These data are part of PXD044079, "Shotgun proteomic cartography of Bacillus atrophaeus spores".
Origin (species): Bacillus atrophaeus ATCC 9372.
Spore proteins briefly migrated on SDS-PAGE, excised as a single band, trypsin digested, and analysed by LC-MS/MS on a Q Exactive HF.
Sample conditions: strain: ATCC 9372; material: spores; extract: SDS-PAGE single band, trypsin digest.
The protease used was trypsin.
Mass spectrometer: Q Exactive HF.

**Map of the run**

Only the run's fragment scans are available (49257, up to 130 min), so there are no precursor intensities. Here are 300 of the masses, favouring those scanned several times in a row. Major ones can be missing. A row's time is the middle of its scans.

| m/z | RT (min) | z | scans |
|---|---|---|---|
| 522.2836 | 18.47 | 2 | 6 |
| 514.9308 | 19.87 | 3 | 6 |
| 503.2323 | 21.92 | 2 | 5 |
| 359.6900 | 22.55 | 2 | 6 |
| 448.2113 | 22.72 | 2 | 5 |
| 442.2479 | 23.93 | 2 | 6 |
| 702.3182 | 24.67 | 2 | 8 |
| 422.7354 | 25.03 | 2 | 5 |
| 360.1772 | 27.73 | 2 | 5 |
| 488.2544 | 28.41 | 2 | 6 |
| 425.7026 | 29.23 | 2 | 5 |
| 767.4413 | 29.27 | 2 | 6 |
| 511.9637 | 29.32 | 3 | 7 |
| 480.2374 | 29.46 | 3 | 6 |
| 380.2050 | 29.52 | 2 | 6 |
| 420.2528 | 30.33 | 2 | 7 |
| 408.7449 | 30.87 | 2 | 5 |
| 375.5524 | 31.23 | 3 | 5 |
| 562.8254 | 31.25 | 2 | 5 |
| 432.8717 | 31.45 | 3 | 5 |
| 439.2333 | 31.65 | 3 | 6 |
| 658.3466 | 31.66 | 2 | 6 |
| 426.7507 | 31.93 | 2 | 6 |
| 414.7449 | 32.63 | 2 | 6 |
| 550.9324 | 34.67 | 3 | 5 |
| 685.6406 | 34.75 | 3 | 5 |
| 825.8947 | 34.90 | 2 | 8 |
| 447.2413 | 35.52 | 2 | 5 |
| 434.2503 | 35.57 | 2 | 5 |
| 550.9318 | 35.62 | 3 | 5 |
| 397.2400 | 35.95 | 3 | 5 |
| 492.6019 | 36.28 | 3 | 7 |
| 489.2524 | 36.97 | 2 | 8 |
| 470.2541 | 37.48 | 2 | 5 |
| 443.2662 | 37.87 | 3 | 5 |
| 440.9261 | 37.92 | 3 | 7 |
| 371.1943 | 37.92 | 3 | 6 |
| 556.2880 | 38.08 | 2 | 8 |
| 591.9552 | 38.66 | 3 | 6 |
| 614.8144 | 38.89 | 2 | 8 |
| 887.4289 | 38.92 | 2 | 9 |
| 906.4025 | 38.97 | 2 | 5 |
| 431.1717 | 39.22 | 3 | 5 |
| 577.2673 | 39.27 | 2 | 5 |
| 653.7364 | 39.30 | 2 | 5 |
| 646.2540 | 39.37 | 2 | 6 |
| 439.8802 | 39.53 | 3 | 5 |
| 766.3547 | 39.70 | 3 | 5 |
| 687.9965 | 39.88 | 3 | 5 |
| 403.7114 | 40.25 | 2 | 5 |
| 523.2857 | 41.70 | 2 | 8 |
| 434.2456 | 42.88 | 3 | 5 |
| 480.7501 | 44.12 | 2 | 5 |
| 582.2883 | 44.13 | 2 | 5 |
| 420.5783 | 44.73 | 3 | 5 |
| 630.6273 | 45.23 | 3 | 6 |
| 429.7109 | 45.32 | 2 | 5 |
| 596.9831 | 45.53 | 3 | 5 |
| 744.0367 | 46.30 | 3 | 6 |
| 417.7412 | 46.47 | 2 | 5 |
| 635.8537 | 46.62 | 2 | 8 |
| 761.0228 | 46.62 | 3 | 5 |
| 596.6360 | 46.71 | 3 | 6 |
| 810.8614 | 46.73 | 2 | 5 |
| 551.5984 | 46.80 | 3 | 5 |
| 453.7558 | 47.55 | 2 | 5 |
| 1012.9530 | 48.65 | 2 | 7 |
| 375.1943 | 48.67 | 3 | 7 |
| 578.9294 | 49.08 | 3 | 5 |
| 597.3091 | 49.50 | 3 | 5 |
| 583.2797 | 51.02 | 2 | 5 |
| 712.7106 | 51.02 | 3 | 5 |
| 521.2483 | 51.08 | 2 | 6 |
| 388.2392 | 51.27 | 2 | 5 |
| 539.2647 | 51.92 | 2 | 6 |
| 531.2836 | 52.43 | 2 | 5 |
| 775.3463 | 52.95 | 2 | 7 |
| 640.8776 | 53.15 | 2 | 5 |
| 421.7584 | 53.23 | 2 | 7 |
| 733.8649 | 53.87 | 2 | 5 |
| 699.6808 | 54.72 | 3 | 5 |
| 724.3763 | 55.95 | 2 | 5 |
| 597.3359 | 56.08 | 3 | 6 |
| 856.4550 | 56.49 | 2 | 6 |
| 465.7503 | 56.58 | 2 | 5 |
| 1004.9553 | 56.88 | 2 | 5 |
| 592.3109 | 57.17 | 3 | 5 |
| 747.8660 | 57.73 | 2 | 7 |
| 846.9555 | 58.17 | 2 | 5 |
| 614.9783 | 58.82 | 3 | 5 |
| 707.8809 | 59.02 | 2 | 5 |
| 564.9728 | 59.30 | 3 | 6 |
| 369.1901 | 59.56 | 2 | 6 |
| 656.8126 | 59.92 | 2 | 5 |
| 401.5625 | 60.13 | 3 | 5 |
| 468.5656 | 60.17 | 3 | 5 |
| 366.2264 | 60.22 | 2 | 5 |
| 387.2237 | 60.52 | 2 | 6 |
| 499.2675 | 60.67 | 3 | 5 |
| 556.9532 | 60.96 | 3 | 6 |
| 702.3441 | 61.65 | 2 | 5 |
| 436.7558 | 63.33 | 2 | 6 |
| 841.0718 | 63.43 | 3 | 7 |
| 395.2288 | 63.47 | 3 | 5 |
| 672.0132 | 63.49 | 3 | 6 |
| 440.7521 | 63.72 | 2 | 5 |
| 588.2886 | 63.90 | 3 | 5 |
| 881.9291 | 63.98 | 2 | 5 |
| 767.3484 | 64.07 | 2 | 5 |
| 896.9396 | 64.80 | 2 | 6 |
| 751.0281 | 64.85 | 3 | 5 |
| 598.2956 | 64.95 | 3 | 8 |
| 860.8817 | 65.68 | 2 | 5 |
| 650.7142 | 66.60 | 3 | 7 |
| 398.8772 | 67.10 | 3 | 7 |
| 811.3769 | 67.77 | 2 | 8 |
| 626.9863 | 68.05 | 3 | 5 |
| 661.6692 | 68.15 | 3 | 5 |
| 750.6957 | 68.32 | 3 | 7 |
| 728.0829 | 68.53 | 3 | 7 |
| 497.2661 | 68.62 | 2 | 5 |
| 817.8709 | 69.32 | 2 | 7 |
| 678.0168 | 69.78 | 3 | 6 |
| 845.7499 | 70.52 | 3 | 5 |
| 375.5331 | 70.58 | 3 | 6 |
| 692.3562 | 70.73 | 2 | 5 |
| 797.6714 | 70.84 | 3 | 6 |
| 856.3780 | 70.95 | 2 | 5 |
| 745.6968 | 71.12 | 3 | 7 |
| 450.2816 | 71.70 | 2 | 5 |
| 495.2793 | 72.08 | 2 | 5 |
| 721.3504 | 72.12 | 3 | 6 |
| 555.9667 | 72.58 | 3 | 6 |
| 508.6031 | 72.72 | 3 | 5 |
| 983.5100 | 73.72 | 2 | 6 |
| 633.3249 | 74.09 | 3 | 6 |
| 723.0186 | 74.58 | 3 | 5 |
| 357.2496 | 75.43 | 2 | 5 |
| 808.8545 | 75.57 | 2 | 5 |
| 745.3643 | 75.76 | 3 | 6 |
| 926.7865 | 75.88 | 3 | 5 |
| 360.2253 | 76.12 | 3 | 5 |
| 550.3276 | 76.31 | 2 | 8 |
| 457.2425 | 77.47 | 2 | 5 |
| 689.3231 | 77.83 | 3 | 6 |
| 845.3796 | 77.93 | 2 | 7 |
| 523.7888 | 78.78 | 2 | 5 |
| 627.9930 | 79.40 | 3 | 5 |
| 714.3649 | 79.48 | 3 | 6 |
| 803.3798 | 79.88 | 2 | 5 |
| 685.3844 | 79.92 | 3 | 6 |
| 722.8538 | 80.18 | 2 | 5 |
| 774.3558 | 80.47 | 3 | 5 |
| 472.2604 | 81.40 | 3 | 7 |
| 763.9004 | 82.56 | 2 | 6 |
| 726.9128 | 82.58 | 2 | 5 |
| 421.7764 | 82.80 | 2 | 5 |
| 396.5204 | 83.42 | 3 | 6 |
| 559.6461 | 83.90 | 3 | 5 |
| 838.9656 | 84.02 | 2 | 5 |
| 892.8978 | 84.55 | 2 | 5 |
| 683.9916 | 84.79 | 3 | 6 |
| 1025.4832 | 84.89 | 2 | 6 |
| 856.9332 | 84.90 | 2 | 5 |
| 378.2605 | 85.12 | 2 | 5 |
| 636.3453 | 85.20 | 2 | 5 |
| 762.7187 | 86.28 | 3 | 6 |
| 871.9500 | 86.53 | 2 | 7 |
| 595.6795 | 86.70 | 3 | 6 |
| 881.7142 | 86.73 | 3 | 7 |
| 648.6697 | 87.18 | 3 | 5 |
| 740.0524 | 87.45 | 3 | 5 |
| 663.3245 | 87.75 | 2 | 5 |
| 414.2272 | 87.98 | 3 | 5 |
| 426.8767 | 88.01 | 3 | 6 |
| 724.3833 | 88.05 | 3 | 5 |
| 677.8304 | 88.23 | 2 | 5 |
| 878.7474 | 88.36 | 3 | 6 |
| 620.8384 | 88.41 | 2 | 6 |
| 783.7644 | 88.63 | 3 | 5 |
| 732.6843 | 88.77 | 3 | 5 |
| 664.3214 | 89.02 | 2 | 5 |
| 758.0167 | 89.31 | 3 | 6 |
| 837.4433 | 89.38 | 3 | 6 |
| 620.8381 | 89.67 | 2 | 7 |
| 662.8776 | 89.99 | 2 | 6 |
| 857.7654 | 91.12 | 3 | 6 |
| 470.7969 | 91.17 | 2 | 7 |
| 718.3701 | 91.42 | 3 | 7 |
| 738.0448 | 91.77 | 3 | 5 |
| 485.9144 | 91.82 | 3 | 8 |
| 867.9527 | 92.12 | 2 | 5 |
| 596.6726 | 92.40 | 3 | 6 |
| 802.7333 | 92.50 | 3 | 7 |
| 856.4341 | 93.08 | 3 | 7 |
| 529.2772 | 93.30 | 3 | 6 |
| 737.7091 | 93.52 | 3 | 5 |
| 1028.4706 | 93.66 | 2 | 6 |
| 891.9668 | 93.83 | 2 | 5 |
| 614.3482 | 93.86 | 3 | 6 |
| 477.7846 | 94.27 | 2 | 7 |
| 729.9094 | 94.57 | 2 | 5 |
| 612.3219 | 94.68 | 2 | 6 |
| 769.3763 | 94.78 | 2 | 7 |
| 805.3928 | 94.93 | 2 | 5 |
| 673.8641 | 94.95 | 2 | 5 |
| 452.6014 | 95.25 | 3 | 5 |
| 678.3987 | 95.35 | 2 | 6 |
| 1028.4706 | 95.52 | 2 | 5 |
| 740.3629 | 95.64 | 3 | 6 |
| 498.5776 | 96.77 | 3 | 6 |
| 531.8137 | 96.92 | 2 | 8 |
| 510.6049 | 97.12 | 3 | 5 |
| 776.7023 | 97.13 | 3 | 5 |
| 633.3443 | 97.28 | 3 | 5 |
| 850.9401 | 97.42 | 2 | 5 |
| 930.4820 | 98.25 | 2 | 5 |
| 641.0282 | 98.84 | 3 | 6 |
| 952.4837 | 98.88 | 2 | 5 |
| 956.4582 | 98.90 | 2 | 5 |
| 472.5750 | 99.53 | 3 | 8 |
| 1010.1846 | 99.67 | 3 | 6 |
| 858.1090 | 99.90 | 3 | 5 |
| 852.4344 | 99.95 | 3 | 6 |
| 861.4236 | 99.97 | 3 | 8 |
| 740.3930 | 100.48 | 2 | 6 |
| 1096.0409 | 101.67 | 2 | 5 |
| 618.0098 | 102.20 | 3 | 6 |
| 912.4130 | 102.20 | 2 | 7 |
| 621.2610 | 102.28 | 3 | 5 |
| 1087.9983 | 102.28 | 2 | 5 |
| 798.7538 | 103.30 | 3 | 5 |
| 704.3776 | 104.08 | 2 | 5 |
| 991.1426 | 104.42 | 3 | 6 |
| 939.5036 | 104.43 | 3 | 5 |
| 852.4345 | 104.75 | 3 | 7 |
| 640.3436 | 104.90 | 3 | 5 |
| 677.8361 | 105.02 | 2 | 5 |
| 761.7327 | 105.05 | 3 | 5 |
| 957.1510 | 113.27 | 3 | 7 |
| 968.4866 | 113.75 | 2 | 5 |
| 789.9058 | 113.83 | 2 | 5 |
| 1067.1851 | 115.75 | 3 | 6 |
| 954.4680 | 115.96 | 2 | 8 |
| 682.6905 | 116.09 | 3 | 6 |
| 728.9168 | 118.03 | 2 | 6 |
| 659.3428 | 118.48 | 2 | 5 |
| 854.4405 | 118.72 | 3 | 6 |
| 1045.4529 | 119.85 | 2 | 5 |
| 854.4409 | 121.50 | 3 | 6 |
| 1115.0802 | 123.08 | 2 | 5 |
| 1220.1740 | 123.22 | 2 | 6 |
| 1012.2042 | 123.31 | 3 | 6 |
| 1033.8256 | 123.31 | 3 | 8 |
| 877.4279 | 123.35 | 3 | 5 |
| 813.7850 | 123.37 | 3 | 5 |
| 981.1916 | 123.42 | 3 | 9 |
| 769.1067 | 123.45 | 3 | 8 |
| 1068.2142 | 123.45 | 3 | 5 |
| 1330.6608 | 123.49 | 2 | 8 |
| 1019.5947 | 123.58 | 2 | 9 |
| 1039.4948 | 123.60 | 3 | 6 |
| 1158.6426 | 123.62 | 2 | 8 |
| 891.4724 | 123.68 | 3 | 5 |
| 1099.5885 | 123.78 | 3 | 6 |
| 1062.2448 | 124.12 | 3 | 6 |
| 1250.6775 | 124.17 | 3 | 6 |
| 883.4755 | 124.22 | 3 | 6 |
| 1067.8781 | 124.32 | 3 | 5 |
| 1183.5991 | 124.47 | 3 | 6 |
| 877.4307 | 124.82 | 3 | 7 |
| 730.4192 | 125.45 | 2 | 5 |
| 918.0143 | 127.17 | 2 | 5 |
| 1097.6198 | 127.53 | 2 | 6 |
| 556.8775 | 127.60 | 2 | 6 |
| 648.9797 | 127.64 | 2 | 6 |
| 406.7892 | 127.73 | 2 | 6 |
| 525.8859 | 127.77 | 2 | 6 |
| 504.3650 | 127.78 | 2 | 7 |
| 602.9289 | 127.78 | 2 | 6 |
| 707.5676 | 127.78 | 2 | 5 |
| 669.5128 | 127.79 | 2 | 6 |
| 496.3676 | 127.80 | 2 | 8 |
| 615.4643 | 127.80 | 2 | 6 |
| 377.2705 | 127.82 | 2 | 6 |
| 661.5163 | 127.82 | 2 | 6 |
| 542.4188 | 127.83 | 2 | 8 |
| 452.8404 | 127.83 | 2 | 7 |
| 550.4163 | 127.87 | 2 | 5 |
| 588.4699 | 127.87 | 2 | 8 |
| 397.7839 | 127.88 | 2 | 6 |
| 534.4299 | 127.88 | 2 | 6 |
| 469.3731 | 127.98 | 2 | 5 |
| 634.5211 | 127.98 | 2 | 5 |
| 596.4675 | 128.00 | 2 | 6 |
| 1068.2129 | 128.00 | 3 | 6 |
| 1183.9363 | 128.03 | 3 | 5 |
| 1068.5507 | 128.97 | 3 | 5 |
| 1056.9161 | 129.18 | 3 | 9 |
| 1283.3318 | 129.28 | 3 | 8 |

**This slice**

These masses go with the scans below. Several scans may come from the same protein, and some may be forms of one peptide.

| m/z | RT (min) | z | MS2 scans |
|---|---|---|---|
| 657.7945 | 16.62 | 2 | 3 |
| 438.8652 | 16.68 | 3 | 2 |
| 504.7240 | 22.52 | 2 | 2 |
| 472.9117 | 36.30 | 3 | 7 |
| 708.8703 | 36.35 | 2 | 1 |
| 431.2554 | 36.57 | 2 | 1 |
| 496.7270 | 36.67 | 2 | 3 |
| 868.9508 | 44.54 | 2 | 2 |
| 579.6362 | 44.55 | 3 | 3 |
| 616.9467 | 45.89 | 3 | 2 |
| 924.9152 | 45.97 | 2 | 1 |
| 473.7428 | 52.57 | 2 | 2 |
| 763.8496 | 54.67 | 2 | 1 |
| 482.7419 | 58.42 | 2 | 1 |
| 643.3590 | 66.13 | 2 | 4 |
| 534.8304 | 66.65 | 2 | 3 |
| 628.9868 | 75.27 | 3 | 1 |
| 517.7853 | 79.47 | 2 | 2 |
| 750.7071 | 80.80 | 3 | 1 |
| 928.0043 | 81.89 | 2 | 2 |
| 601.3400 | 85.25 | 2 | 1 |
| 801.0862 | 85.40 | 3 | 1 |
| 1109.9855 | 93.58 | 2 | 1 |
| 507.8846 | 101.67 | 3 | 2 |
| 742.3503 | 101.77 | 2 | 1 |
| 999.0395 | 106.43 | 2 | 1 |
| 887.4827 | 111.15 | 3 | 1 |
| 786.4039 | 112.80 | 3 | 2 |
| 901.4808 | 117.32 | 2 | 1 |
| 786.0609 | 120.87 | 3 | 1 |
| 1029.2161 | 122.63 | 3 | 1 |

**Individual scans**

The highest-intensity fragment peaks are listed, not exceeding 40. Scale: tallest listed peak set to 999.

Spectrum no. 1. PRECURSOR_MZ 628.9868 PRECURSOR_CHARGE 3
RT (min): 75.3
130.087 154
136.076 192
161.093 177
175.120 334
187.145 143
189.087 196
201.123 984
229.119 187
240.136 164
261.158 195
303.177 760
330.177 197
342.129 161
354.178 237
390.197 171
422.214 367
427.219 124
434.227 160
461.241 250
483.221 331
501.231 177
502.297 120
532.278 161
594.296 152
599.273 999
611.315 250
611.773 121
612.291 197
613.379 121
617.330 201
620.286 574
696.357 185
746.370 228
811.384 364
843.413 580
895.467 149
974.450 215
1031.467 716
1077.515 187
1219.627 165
Assignment: TSQLQHLSFPEDIQNK
How sure: firm
Source protein: Nitric-oxide reductase (BATR1942_08365, A0ABM5LXN6)
Peaks accounted for:
mz,ion
843.413,y7
422.214,y7^2
746.370,y6
617.330,y5
189.087,b2
261.158,y2
1077.515,y9
161.093,a2
342.129,int PED
130.087,y1-NH3
895.467,b8
502.297,y4

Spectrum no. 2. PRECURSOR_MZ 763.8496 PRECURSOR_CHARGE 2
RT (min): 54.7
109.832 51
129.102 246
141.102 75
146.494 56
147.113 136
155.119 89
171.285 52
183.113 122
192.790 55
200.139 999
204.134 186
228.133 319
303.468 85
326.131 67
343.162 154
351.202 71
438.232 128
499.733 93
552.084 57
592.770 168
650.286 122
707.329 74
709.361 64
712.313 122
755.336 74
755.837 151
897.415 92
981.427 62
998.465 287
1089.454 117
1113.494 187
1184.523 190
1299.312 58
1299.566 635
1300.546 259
Assignment: NIDADTGMRDSFGK
How sure: firm
Source protein: Flotillin-like protein FloA (floA, A0ABM5LZ58)
Peaks accounted for:
mz,ion
200.139,a2
1299.566,y12
228.133,b2
998.465,y9
129.102,y1-H2O
1184.523,y11
1113.494,y10
204.134,y2
592.770,y11^2
343.162,b3
147.113,y1
438.232,y4
650.286,y12^2
1089.454,b10
499.733,y9^2
897.415,y8
755.336,precursor-NH3^2
351.202,y3
326.131,b3-NH3
709.361,y6
981.427,y9-NH3

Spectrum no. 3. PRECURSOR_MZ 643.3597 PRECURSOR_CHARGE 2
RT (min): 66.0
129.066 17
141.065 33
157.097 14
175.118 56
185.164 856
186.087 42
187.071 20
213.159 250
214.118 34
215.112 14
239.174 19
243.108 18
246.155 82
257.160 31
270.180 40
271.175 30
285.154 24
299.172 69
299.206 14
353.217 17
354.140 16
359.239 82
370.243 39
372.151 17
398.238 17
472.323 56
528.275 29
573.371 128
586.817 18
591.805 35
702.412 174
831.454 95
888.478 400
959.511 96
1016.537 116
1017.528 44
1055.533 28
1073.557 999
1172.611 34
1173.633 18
Assignment: LVGGAGEETIIAR
How sure: firm
Source protein: Flotillin-like protein FloA (floA, A0ABM5LZ58)
Peaks accounted for:
mz,ion
1073.557,y11
185.164,a2
888.478,y8
213.159,b2
702.412,y6
573.371,y5
1016.537,y10
959.511,y9
831.454,y7
246.155,y2
359.239,y3
175.118,y1
472.323,y4
186.087,int GGA
270.180,b3
370.243,a5
214.118,int VGG
528.275,y11-H2O^2
285.154,int VGGA
187.071,int GE
586.817,y12^2
243.108,int GGAG
398.238,b5
129.066,int GA
157.097,int VG

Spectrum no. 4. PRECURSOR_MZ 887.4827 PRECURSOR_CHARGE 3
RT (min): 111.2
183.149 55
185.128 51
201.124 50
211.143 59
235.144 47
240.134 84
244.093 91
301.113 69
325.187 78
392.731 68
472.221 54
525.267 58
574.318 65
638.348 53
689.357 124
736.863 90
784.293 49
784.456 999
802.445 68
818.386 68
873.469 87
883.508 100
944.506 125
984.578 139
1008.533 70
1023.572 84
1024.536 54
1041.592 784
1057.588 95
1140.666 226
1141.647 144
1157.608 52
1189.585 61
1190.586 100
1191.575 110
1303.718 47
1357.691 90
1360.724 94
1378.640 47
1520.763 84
Assignment: AKEGFGVIAAINEGYVGTVPLNEALK
How sure: firm
Source protein: Nitric-oxide reductase (BATR1942_08365, A0ABM5LXN6)
Peaks accounted for:
mz,ion
784.456,y7
1041.592,y10
1140.666,y11
984.578,y9
944.506,b10
689.357,b7
883.508,y8
1057.588,b11
1360.724,y13
244.093,int NE
1357.691,b14
873.469,b9
1023.572,y10-H2O
1520.763,b15
325.187,int PLN
301.113,int NEG
392.731,y7^2
802.445,b8
574.318,y5
211.143,int PL
525.267,int PLNEA
183.149,int PL-CO
638.348,int PLNEAL
1157.608,y23-H2O^2
185.128,int IA
201.124,int TV
1303.718,y12

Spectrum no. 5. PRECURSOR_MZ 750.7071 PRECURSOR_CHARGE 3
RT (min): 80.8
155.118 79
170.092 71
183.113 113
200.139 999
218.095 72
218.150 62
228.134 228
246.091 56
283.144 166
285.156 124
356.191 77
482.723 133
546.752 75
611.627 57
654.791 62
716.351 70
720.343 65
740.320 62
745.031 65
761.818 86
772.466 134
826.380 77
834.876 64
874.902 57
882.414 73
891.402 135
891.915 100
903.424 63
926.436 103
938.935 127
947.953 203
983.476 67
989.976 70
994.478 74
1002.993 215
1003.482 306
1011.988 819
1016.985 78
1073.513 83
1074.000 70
Assignment: NIGAILQTDQAEADKNIAQAK, carrying a calcium ion in place of two protons (+37.947 Da) at an undetermined site
How sure: tentative
Source protein: Flotillin-like protein FloA (floA, A0ABM5LZ58), if the peptide is right
Peaks accounted for:
mz,ion
200.139,a2
1011.988,y19^2
1003.482,y19-NH3^2
228.134,b2
1002.993,y19-H2O^2
947.953,y17^2
772.466,y7
285.156,b3
1016.985,b19^2
356.191,b4
882.414,y16-H2O^2
983.476,y18^2
745.031,precursor-NH3^3
834.876,y15^2
218.150,y2

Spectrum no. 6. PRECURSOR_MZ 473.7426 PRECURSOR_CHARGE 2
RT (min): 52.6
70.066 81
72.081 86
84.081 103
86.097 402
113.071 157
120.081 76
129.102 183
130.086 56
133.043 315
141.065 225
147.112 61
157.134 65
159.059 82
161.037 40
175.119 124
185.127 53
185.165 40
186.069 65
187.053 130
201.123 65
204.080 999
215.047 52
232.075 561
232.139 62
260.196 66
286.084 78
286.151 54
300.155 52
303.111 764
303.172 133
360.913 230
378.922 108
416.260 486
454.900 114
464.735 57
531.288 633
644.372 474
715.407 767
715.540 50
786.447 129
Assignment: C(cam)AAIDLAGR
How sure: firm
Source protein: Flotillin-like protein FloA (floA, A0ABM5LZ58)
Peaks accounted for:
mz,ion
204.080,a2
715.407,y7
303.111,b3
531.288,y5
232.075,b2
416.260,y4
644.372,y6
86.097,imm L/I
133.043,a1
786.447,y8
175.119,y1
157.134,int AI-CO
232.139,y2
464.735,precursor-H2O^2
286.151,y3-NH3
185.127,int AI
300.155,int AID

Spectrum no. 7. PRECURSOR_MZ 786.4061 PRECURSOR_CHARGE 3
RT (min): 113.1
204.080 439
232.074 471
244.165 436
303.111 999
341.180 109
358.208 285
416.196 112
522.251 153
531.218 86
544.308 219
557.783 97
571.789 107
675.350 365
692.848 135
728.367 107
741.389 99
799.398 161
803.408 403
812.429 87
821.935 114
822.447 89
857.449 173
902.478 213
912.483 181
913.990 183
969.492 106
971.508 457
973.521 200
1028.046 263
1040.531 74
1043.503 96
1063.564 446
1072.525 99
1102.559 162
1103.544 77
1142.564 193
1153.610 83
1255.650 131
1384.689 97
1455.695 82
Assignment: C(cam)AAIDLAGRDVLEAVQMSVNPK
How sure: firm
Source protein: Flotillin-like protein FloA (floA, A0ABM5LZ58)
Peaks accounted for:
mz,ion
303.111,b3
232.074,b2
971.508,y18^2
1063.564,y20^2
204.080,a2
244.165,y2
803.408,y7
675.350,y6
358.208,y3
1028.046,y19^2
544.308,y5
902.478,y8
973.521,y9
1142.564,b11
913.990,y17^2
857.449,y16^2
1102.559,y10
522.251,b10^2
692.848,b13^2
1255.650,b12
821.935,y15^2
416.196,b4
341.180,y3-NH3
728.367,b14^2
571.789,b11^2
1384.689,b13
1043.503,b10
531.218,b5

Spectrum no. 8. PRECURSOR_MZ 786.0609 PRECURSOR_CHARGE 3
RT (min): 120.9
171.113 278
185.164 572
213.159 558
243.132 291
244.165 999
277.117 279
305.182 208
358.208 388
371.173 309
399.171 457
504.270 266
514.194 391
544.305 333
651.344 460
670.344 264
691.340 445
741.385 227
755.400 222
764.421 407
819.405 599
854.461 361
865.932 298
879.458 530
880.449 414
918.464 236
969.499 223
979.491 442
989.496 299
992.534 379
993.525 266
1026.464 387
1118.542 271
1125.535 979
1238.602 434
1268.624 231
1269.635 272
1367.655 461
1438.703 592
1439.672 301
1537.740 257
Compared with scan 7, this peptide measures about 1.04 Da lighter. Recurring here: that scan's y2, y3 and y5.
Assignment: C(pyrocam)AAIDLAGRDVLEAVQM(ox)SVNPK
How sure: fair
Source protein: Flotillin-like protein FloA (floA, A0ABM5LZ58), if the peptide is right
Peaks accounted for:
mz,ion
244.165,y2
1125.535,b11
819.405,y7
1438.703,b14
185.164,int VL-CO
213.159,int VL
1367.655,b13
399.171,b4
691.340,y6
979.491,y18^2
1238.602,b12
514.194,b5
358.208,y3
1026.464,b10
544.305,y5
371.173,a4
989.496,y9
243.132,int LE
171.113,int AV
1118.542,y10
1537.740,b15
918.464,y8
755.400,y7-CH4SO

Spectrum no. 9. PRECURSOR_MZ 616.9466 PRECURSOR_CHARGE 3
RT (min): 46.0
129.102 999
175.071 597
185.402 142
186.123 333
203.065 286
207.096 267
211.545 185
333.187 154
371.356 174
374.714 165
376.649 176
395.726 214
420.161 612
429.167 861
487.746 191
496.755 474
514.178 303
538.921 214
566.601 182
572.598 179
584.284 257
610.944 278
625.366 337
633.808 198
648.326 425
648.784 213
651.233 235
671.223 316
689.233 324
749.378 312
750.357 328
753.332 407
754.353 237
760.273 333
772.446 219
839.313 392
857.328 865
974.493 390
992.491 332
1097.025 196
Assignment: DSFGKLTKDPADDDHTS
How sure: firm
Source protein: Flotillin-like protein FloA (floA, A0ABM5LZ58)
Peaks accounted for:
mz,ion
857.328,y8
429.167,y8^2
420.161,y8-H2O^2
175.071,a2
496.755,b9^2
648.326,b6
753.332,b14^2
839.313,y8-H2O
974.493,b9-H2O
186.123,int GK
760.273,y7
992.491,b9
750.357,y14^2
689.233,y6
671.223,y6-H2O
749.378,b7
514.178,int PADDD
203.065,b2
610.944,precursor-H2O^3
207.096,y2
651.233,int PADDDH
648.784,y12-H2O^2
487.746,b9-H2O^2

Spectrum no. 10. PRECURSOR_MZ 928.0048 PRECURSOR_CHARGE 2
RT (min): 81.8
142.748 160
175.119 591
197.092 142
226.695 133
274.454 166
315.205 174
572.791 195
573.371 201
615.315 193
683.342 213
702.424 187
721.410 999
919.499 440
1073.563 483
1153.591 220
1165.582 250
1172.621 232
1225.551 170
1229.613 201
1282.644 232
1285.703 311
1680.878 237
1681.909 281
Against scan 3, the neutral mass is about 569.29 Da heavier. Shared peaks include scan 3's y1, y5, y6 and y11.
Assignment: ANIDRLVGGAGEETIIAR
How sure: good
Source protein: Flotillin-like protein FloA (floA, A0ABM5LZ58)
Peaks accounted for:
mz,ion
721.410,y14^2
175.119,y1
1073.563,y11
919.499,precursor-NH3^2
1285.703,y13
1680.878,b17
1172.621,y12
1282.644,b13
1153.591,b12
683.342,b14-H2O^2
573.371,y5
702.424,y6

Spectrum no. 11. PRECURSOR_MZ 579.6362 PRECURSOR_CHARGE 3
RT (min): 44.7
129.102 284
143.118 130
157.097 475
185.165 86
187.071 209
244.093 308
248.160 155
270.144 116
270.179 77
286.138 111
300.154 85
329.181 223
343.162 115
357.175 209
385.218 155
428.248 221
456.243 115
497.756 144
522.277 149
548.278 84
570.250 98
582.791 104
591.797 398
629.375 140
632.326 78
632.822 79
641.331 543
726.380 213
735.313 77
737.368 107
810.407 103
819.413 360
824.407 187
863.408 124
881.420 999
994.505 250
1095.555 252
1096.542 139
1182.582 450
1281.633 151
Assignment: VGEGIVSTIGSSQHHTK
How sure: firm
Source protein: Flotillin-like protein FloA (floA, A0ABM5LZ58)
Peaks accounted for:
mz,ion
881.420,y8
641.331,y12^2
157.097,b2
1182.582,y11
591.797,y11^2
819.413,y16^2
244.093,int GEG
129.102,a2
1095.555,y10
994.505,y9
428.248,a5
726.380,y14^2
187.071,int GE
357.175,int GEGI
824.407,y7
248.160,y2
385.218,y3
522.277,y4
497.756,y9^2
863.408,y8-H2O
343.162,b4
456.243,b5
286.138,b3
737.368,y6
582.791,y11-H2O^2
810.407,y16-H2O^2
300.154,int EGI
548.278,y10^2
632.822,y12-NH3^2
632.326,y5-H2O
270.179,int GIV

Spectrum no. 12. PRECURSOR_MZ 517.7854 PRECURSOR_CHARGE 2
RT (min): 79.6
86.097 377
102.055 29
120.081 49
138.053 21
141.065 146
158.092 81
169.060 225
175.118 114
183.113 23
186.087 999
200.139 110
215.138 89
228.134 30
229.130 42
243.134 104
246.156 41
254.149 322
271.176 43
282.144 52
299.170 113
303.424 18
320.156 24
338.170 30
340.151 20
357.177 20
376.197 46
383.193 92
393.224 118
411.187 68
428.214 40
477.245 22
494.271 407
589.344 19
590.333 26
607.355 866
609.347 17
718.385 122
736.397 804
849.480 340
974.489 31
Assignment: ANIELTFAR
How sure: firm
Source protein: Flotillin-like protein FloA (floA, A0ABM5LZ58)
Peaks accounted for:
mz,ion
186.087,b2
607.355,y5
736.397,y6
494.271,y4
86.097,imm L/I
849.480,y7
169.060,b2-NH3
718.385,y6-H2O
393.224,y3
175.118,y1
299.170,b3
200.139,int NI-CO
243.134,int IE
215.138,int LT
158.092,a2
411.187,b4-NH3
282.144,b3-NH3
120.081,imm F
376.197,y3-NH3
271.176,a3
229.130,y2-NH3
246.156,y2
428.214,b4
228.134,int NI
102.055,imm E
590.333,y5-NH3
477.245,y4-NH3
357.177,int NIE
589.344,y5-H2O

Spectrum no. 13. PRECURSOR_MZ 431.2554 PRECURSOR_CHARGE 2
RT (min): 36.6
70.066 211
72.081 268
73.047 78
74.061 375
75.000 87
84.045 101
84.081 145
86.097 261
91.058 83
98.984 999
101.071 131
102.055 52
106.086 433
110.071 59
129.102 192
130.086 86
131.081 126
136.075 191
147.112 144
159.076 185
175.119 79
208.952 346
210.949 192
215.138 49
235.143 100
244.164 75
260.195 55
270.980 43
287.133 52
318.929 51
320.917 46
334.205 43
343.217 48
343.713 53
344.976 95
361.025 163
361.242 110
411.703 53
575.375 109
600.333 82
Assignment: TGQTITLK
How sure: firm
Source protein: Probable cell division protein WhiA (whiA, A0ABM5M1K4)
Peaks accounted for:
mz,ion
74.061,a1
86.097,imm L/I
129.102,y1-H2O
159.076,b2
84.081,imm K-NH3
147.112,y1
101.071,imm Q
131.081,a2
361.242,y3
575.375,y5
84.045,imm Q-NH3
130.086,y1-NH3
260.195,y2
287.133,b3
343.217,y6-H2O^2

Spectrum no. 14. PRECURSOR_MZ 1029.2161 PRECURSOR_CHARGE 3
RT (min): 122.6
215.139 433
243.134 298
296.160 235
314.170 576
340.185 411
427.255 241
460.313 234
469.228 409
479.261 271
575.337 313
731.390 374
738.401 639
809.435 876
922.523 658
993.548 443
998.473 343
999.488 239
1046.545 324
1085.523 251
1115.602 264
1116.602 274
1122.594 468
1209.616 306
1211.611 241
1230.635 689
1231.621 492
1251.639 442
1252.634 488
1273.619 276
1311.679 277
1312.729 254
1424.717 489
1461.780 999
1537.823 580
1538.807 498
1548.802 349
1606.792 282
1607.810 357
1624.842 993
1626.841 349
Assignment: EIALLENLQREDLSPLEEALAYDSLLK
How sure: firm
Source protein: Site-specific DNA-binding protein (BATR1942_18560, A0ABN3ZFH8)
Peaks accounted for:
mz,ion
1461.780,y13
1624.842,b14
809.435,y7
922.523,y8
738.401,y6
1537.823,b13
314.170,b3
1424.717,b12
1252.634,y11 isotope
1122.594,y10
993.548,y9
1251.639,y11
215.139,a2
340.185,int PLE
469.228,int PLEE
731.390,y13^2
1607.810,b14-NH3
1548.802,y14
575.337,y5
243.134,b2
427.255,b4
296.160,b3-H2O
460.313,y4

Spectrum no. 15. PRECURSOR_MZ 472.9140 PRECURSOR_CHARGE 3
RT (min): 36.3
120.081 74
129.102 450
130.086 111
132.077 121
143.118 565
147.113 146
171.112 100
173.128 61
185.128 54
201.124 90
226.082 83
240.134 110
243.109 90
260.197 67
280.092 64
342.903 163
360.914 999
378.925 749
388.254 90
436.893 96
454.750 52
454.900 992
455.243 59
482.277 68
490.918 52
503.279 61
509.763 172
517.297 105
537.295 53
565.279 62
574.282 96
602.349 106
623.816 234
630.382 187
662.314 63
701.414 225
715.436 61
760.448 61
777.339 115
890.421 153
Assignment: GIVEKLDDDREK
How sure: firm
Source protein: Nitric-oxide reductase (BATR1942_08365, A0ABM5LXN6)
Peaks accounted for:
mz,ion
143.118,a2
129.102,y1-H2O
623.816,y10^2
509.763,y8^2
890.421,y7
147.113,y1
777.339,y6
130.086,y1-NH3
171.112,b2
574.282,y9^2
662.314,y5
565.279,y9-H2O^2

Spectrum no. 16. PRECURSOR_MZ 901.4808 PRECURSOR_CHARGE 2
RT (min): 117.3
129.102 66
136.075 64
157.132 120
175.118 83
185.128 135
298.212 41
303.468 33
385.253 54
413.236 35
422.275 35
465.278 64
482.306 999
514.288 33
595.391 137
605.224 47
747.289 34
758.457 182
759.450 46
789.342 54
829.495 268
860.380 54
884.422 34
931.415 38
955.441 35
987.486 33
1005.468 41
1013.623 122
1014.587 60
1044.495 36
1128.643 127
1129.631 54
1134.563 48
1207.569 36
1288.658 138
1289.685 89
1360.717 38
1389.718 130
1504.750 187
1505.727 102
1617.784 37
Assignment: ALIDTC(cam)DLAAYIPPLR
How sure: firm
Source protein: Nitric-oxide reductase (BATR1942_08365, A0ABM5LXN6)
Peaks accounted for:
mz,ion
482.306,y4
829.495,y7
1504.750,y13
758.457,y6
1288.658,y11
595.391,y5
185.128,b2
1389.718,y12
1128.643,y10
1013.623,y9
157.132,a2
175.118,y1
136.075,imm Y
465.278,y4-NH3
385.253,y3
789.342,b7
298.212,b3
1207.569,b11
1044.495,b10
955.441,b9-H2O
413.236,b4
884.422,b8-H2O
514.288,b5

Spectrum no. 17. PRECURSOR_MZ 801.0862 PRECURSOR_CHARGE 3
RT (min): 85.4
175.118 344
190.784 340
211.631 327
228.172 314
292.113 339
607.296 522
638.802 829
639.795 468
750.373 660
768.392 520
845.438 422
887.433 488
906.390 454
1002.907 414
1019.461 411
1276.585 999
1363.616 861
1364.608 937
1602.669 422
Assignment: VKEADAVVLLSPEYHSGMSGALK
How sure: tentative
Source protein: Oxidoreductase, NAD(P)H-FMN and ferric iron reductase (BATR1942_02270, A0ABM5LU70), if the peptide is right
Peaks accounted for:
mz,ion
1276.585,y12
1364.608,y13 isotope
1363.616,y13
638.802,y12^2
750.373,y8
887.433,y9
228.172,b2

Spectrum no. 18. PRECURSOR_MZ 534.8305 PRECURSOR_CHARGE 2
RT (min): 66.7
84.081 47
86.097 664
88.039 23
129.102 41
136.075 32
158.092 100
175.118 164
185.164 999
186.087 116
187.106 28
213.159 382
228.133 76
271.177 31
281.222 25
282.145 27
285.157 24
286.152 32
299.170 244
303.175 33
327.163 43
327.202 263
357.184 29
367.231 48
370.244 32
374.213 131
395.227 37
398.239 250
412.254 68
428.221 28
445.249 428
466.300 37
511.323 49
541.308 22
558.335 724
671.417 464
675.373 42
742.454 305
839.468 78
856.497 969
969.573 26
Assignment: VINALIAAQR
How sure: firm
Source protein: Flotillin-like protein FloA (floA, A0ABM5LZ58)
Peaks accounted for:
mz,ion
185.164,a2
856.497,y8
558.335,y5
86.097,imm L/I
671.417,y6
445.249,y4
213.159,b2
742.454,y7
327.202,b3
398.239,b4
299.170,int INA
175.118,y1
374.213,y3
186.087,int NA
158.092,y1-NH3
839.468,y8-NH3
228.133,int IN
412.254,int INAL
511.323,b5
303.175,y2
370.244,a4
286.152,y2-NH3
357.184,y3-NH3
428.221,y4-NH3
969.573,y9
541.308,y5-NH3

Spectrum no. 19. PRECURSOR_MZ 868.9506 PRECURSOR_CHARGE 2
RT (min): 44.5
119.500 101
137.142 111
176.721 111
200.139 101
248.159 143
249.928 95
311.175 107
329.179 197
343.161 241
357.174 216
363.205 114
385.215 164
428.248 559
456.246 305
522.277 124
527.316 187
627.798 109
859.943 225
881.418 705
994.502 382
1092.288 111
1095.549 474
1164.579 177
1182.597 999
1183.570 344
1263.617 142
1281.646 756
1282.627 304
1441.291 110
Same neutral mass as scan 11, in a different charge state and at about the same time. The peaks in common include that scan's b4, b5, y2, y3, y4, y8, y9 and y10.
Assignment: VGEGIVSTIGSSQHHTK
How sure: firm
Source protein: Flotillin-like protein FloA (floA, A0ABM5LZ58)
Peaks accounted for:
mz,ion
1281.646,y12
881.418,y8
428.248,a5
1095.549,y10
994.502,y9
456.246,b5
343.161,b4
859.943,precursor-H2O^2
357.174,int GEGI
1164.579,y11-H2O
385.215,y3
248.159,y2
522.277,y4

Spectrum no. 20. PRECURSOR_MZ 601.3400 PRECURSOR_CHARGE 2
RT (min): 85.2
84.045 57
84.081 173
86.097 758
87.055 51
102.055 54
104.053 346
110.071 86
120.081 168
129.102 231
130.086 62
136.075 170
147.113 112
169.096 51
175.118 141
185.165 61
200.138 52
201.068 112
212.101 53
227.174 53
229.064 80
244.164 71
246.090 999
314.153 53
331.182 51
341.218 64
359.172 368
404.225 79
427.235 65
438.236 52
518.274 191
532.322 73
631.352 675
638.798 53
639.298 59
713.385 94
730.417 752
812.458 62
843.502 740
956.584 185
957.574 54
Assignment: MNILVINGTAR
How sure: firm
Source protein: Oxidoreductase, NAD(P)H-FMN and ferric iron reductase (BATR1942_02270, A0ABM5LU70)
Peaks accounted for:
mz,ion
246.090,b2
86.097,imm L/I
730.417,y7
843.502,y8
631.352,y6
359.172,b3
104.053,imm M
956.584,y9
175.118,y1
713.385,y7-NH3
229.064,b2-NH3
404.225,y4
341.218,int NIL
227.174,int IL
87.055,imm N
331.182,a3

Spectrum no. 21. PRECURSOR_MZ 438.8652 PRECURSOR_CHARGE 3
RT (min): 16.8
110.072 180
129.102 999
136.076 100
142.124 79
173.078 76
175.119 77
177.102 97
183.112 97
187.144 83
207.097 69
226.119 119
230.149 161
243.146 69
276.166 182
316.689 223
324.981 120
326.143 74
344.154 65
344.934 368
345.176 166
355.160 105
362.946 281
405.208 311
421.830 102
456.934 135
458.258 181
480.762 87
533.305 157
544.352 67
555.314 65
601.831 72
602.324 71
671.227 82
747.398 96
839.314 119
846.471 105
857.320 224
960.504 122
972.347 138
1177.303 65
Relative to scan 9, this peptide measures about 534.24 Da lighter. Recurring here: scan 9's y2 and y8. Moved by the same mass: that scan's b9 to 458.258 (b4 here).
Assignment: LTKDPADDDHTS
How sure: good
Source protein: Flotillin-like protein FloA (floA, A0ABM5LZ58)
Peaks accounted for:
mz,ion
857.320,y8
458.258,b4
110.072,imm H
345.176,int TKD
972.347,y9
839.314,y8-H2O
187.144,a2
671.227,y6-H2O
326.143,y3-H2O
207.097,y2
344.154,y3
555.314,b5

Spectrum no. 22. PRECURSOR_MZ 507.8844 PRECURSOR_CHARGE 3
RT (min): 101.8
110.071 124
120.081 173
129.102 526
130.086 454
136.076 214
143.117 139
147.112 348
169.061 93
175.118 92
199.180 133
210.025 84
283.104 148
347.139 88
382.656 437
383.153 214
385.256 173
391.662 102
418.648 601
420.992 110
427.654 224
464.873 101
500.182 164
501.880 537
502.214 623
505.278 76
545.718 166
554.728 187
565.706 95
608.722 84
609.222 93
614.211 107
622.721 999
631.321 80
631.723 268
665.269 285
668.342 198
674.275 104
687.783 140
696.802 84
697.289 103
Assignment: EGNIGVMDYMNIK, carrying a calcium ion in place of two protons (+37.947 Da) at an undetermined site
How sure: tentative
Source protein: Flotillin-like protein FloA (floA, A0ABM5LZ58), if the peptide is right
Peaks accounted for:
mz,ion
502.214,precursor-NH3^3
501.880,precursor-H2O^3
129.102,y1-H2O
130.086,y1-NH3
147.112,y1
136.076,imm Y
668.342,y5
554.728,y9^2
545.718,y9-H2O^2
283.104,b3-H2O
169.061,b2-H2O
696.802,y12^2
505.278,y4

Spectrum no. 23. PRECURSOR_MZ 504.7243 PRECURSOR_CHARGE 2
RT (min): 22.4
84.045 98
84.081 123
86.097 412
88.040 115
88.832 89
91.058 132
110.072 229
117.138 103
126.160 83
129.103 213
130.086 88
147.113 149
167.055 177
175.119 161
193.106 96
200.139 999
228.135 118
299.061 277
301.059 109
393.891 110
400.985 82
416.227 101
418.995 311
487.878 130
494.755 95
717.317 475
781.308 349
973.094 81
Assignment: NIDADTGM(ox)R
How sure: good
Source protein: Flotillin-like protein FloA (floA, A0ABM5LZ58)
Peaks accounted for:
mz,ion
200.139,a2
717.317,y7-CH4SO
86.097,imm L/I
781.308,y7
175.119,y1
228.135,b2
88.040,imm D
416.227,y4-CH4SO

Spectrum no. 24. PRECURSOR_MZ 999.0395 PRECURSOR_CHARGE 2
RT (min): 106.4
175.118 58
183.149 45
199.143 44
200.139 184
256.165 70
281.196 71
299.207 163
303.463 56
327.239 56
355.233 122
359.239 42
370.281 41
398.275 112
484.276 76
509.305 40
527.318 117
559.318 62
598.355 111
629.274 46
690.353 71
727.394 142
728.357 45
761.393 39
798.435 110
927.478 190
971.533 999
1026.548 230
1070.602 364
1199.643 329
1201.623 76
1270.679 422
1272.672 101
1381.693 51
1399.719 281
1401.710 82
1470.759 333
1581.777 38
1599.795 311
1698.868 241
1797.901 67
Assignment: AKVVEAEAEVPLAMAEALR
How sure: firm
Source protein: Flotillin-like protein FloA (floA, A0ABM5LZ58)
Peaks accounted for:
mz,ion
971.533,y9
1270.679,y12
1070.602,y10
1470.759,y14
1199.643,y11
1599.795,y15
1399.719,y13
1698.868,y16
1026.548,b10
927.478,b9
200.139,b2
299.207,b3
727.394,b7
527.318,b5
398.275,b4
598.355,b6
798.435,b8
690.353,y6
281.196,b3-H2O
559.318,y5
175.118,y1
327.239,int KVV
199.143,int VV
359.239,y3
370.281,a4
509.305,b5-H2O
761.393,y7
1581.777,y15-H2O

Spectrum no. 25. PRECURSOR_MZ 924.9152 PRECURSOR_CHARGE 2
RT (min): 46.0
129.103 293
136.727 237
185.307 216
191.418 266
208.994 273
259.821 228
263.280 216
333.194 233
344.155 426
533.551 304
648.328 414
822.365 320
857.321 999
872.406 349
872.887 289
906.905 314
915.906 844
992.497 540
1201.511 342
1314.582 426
The same neutral mass as scan 9, in a different charge state and at about the same time. The peaks in common include that scan's b6, b9 and y8.
Assignment: DSFGKLTKDPADDDHTS
How sure: good
Source protein: Flotillin-like protein FloA (floA, A0ABM5LZ58)
Peaks accounted for:
mz,ion
857.321,y8
915.906,precursor-H2O^2
992.497,b9
1314.582,y12
344.155,y3
648.328,b6
872.406,b16^2
1201.511,y11

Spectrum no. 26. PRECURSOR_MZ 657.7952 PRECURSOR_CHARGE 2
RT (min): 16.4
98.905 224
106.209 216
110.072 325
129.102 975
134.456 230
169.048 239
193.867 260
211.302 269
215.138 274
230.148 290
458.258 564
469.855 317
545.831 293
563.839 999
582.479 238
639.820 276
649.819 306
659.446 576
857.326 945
Against scan 9, the neutral mass is about 534.24 Da lighter. Shared peaks include that scan's y8. Moved by the same mass: that scan's b7 to 215.138 (b2 here), b9 to 458.258 (b4 here).
Assignment: LTKDPADDDHTS
How sure: tentative
Source protein: Flotillin-like protein FloA (floA, A0ABM5LZ58), if the peptide is right
Peaks accounted for:
mz,ion
857.326,y8
458.258,b4
110.072,imm H
215.138,b2

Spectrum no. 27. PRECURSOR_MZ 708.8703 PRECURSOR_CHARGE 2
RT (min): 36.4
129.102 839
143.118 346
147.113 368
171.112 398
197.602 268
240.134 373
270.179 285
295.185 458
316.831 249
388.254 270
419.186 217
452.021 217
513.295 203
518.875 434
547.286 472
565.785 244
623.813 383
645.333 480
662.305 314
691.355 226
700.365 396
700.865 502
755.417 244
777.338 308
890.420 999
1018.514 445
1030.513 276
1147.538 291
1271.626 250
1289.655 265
Same neutral mass as scan 15, at another charge and at about the same time. Recurring here: that scan's b2, y1, y5, y6, y7 and y10^2.
Assignment: GIVEKLDDDREK
How sure: firm
Source protein: Nitric-oxide reductase (BATR1942_08365, A0ABM5LXN6)
Peaks accounted for:
mz,ion
890.420,y7
129.102,y1-H2O
700.865,precursor-NH3^2 isotope
547.286,y4
1018.514,y8
171.112,b2
700.365,precursor-NH3^2
623.813,y10^2
147.113,y1
143.118,a2
662.305,y5
777.338,y6
1147.538,y9
270.179,b3
755.417,b7

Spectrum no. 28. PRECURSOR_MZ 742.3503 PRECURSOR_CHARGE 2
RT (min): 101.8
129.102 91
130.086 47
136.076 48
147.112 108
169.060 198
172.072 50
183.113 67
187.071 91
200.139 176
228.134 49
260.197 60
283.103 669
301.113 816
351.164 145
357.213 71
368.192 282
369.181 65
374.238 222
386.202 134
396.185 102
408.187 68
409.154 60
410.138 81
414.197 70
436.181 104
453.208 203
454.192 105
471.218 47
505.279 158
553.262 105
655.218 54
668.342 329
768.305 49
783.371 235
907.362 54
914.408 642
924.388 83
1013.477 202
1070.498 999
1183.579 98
Assignment: EGNIGVMDYMNIK
How sure: firm
Source protein: Flotillin-like protein FloA (floA, A0ABM5LZ58)
Peaks accounted for:
mz,ion
1070.498,y9
301.113,b3
283.103,b3-H2O
914.408,y7
668.342,y5
783.371,y6
374.238,y3
453.208,b5-H2O
1013.477,y8
169.060,b2-H2O
200.139,int NI-CO
505.279,y4
386.202,a4
147.112,y1
454.192,b5-NH3
553.262,b6-NH3
396.185,b4-H2O
1183.579,y10
187.071,b2
129.102,y1-H2O
410.138,int MDY
357.213,y3-NH3
414.197,b4
409.154,int YMN
260.197,y2
172.072,int GN
228.134,int NI
136.076,imm Y
471.218,b5
130.086,y1-NH3

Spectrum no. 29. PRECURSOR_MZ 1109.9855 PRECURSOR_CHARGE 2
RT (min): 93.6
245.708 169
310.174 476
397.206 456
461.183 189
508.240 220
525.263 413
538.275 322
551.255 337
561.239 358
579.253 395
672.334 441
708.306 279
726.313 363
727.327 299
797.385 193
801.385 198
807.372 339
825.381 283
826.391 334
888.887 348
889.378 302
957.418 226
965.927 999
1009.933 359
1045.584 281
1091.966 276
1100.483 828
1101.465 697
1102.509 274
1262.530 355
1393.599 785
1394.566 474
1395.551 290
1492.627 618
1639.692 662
Assignment: unassigned
Several fragments fit a peptide of similar m/z: EASPGHFVMC(cam)TEAEFQSYK, charge 2, m/z 1109.48; its peaks: y2 310.174, y3 397.206, y4 525.263, b6 579.253, y5 672.334, y9 1102.509, y10 1262.530

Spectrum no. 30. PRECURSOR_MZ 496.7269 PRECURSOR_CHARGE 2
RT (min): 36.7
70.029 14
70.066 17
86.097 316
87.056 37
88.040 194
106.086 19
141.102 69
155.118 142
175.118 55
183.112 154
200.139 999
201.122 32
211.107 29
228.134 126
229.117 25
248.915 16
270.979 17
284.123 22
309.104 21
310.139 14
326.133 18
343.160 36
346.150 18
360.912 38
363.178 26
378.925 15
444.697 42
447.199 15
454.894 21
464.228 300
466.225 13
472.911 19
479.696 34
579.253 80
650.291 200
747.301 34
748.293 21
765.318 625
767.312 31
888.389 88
Compared with scan 23, this peptide measures about 15.99 Da lighter. Shared peaks include that scan's b2 and y1. Shifted by that mass: that scan's y7 to 765.318.
Assignment: NIDADTGMR
How sure: firm
Source protein: Flotillin-like protein FloA (floA, A0ABM5LZ58)
Peaks accounted for:
mz,ion
200.139,a2
765.318,y7
86.097,imm L/I
464.228,y4
650.291,y6
88.040,imm D
228.134,b2
579.253,y5
175.118,y1
87.056,a1
343.160,b3
747.301,y7-H2O
201.122,int ID-CO
211.107,b2-NH3
363.178,y3
229.117,int ID
748.293,y7-NH3
326.133,b3-NH3
346.150,y3-NH3
447.199,y4-NH3

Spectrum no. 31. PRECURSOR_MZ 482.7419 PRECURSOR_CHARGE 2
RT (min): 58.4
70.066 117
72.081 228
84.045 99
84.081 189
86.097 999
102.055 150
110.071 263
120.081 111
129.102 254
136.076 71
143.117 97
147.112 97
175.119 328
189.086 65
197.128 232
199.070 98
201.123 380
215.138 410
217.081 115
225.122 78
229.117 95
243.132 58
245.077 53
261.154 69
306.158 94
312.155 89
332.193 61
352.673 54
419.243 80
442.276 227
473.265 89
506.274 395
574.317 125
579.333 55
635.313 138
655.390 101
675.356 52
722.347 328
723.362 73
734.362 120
Assignment: ELSESLMR
How sure: firm
Source protein: Site-specific DNA-binding protein (BATR1942_18560, A0ABN3ZFH8)
Peaks accounted for:
mz,ion
86.097,imm L/I
215.138,a2
506.274,y4
201.123,int LS
722.347,y6
175.119,y1
102.055,a1
635.313,y5
217.081,int SE
84.045,imm E-H2O
199.070,int SE-H2O
306.158,y2
312.155,b3-H2O
419.243,y3
225.122,b2-H2O
189.086,int SE-CO
243.132,b2
352.673,y6-H2O^2

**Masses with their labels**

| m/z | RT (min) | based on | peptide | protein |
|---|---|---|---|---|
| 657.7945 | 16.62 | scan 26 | LTKDPADDDHTS (uncertain) | floA, if the peptide is right |
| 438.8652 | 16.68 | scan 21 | LTKDPADDDHTS | floA |
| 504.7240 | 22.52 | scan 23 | NIDADTGM(ox)R | floA |
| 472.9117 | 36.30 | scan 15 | GIVEKLDDDREK | Nitric-oxide reductase (A0ABM5LXN6) |
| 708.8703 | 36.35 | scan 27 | GIVEKLDDDREK | Nitric-oxide reductase (A0ABM5LXN6) |
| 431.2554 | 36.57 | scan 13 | TGQTITLK | whiA |
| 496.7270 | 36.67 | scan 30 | NIDADTGMR | floA |
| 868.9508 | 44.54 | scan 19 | VGEGIVSTIGSSQHHTK | floA |
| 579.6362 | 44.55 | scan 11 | VGEGIVSTIGSSQHHTK | floA |
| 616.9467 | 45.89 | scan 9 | DSFGKLTKDPADDDHTS | floA |
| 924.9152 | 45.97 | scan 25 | DSFGKLTKDPADDDHTS | floA |
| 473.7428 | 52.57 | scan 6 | C(cam)AAIDLAGR | floA |
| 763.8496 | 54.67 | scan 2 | NIDADTGMRDSFGK | floA |
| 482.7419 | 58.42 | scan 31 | ELSESLMR | Site-specific DNA-binding protein (A0ABN3ZFH8) |
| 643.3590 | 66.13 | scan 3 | LVGGAGEETIIAR | floA |
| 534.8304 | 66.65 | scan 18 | VINALIAAQR | floA |
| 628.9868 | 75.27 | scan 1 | TSQLQHLSFPEDIQNK | Nitric-oxide reductase (A0ABM5LXN6) |
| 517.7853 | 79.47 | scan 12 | ANIELTFAR | floA |
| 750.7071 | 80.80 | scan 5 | NIGAILQTDQAEADKNIAQAK, carrying a calcium ion in place of two protons (+37.947 Da) at an undetermined site (only a guess) | floA, if the peptide is right |
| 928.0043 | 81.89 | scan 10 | ANIDRLVGGAGEETIIAR | floA |
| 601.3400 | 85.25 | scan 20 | MNILVINGTAR | Oxidoreductase, NAD(P)H-FMN and ferric iron reductase (A0ABM5LU70) |
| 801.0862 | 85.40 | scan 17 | VKEADAVVLLSPEYHSGMSGALK (uncertain) | Oxidoreductase, NAD(P)H-FMN and ferric iron reductase (A0ABM5LU70), if the peptide is right |
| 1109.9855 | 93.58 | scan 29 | unknown | - |
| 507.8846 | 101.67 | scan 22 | EGNIGVMDYMNIK and a calcium ion in place of two protons (+37.947 Da), position not fixed by the fragments (only a guess) | floA, if the peptide is right |
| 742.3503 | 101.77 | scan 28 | EGNIGVMDYMNIK | floA |
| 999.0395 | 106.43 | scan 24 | AKVVEAEAEVPLAMAEALR | floA |
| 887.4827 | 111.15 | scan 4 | AKEGFGVIAAINEGYVGTVPLNEALK | Nitric-oxide reductase (A0ABM5LXN6) |
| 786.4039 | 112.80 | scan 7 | C(cam)AAIDLAGRDVLEAVQMSVNPK | floA |
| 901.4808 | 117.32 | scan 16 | ALIDTC(cam)DLAAYIPPLR | Nitric-oxide reductase (A0ABM5LXN6) |
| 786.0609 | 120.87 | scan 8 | C(pyrocam)AAIDLAGRDVLEAVQM(ox)SVNPK (uncertain) | floA, if the peptide is right |
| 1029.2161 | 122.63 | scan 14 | EIALLENLQREDLSPLEEALAYDSLLK | Site-specific DNA-binding protein (A0ABN3ZFH8) |

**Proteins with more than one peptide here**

- Scans 1, 4, 15, 16 and 27: 4 peptides of Nitric-oxide reductase (BATR1942_08365, A0ABM5LXN6). These scans cover residues 2-17, 168-193, 253-268 and 273-284 of its 296 residues.
- Scans 2, 3, 6, 7, 9, 10, 11, 12, 18, 19, 21, 23, 24, 25, 28 and 30: 13 peptides of Flotillin-like protein FloA (floA, A0ABM5LZ58). These scans cover residues 91-131, 158-192 and 274-331 of its 331 residues. Scans 5, 8, 22 and 26 may belong here too.
- Scans 14 and 31: 2 peptides of Site-specific DNA-binding protein (BATR1942_18560, A0ABN3ZFH8). These scans cover residues 95-129 of its 279 residues.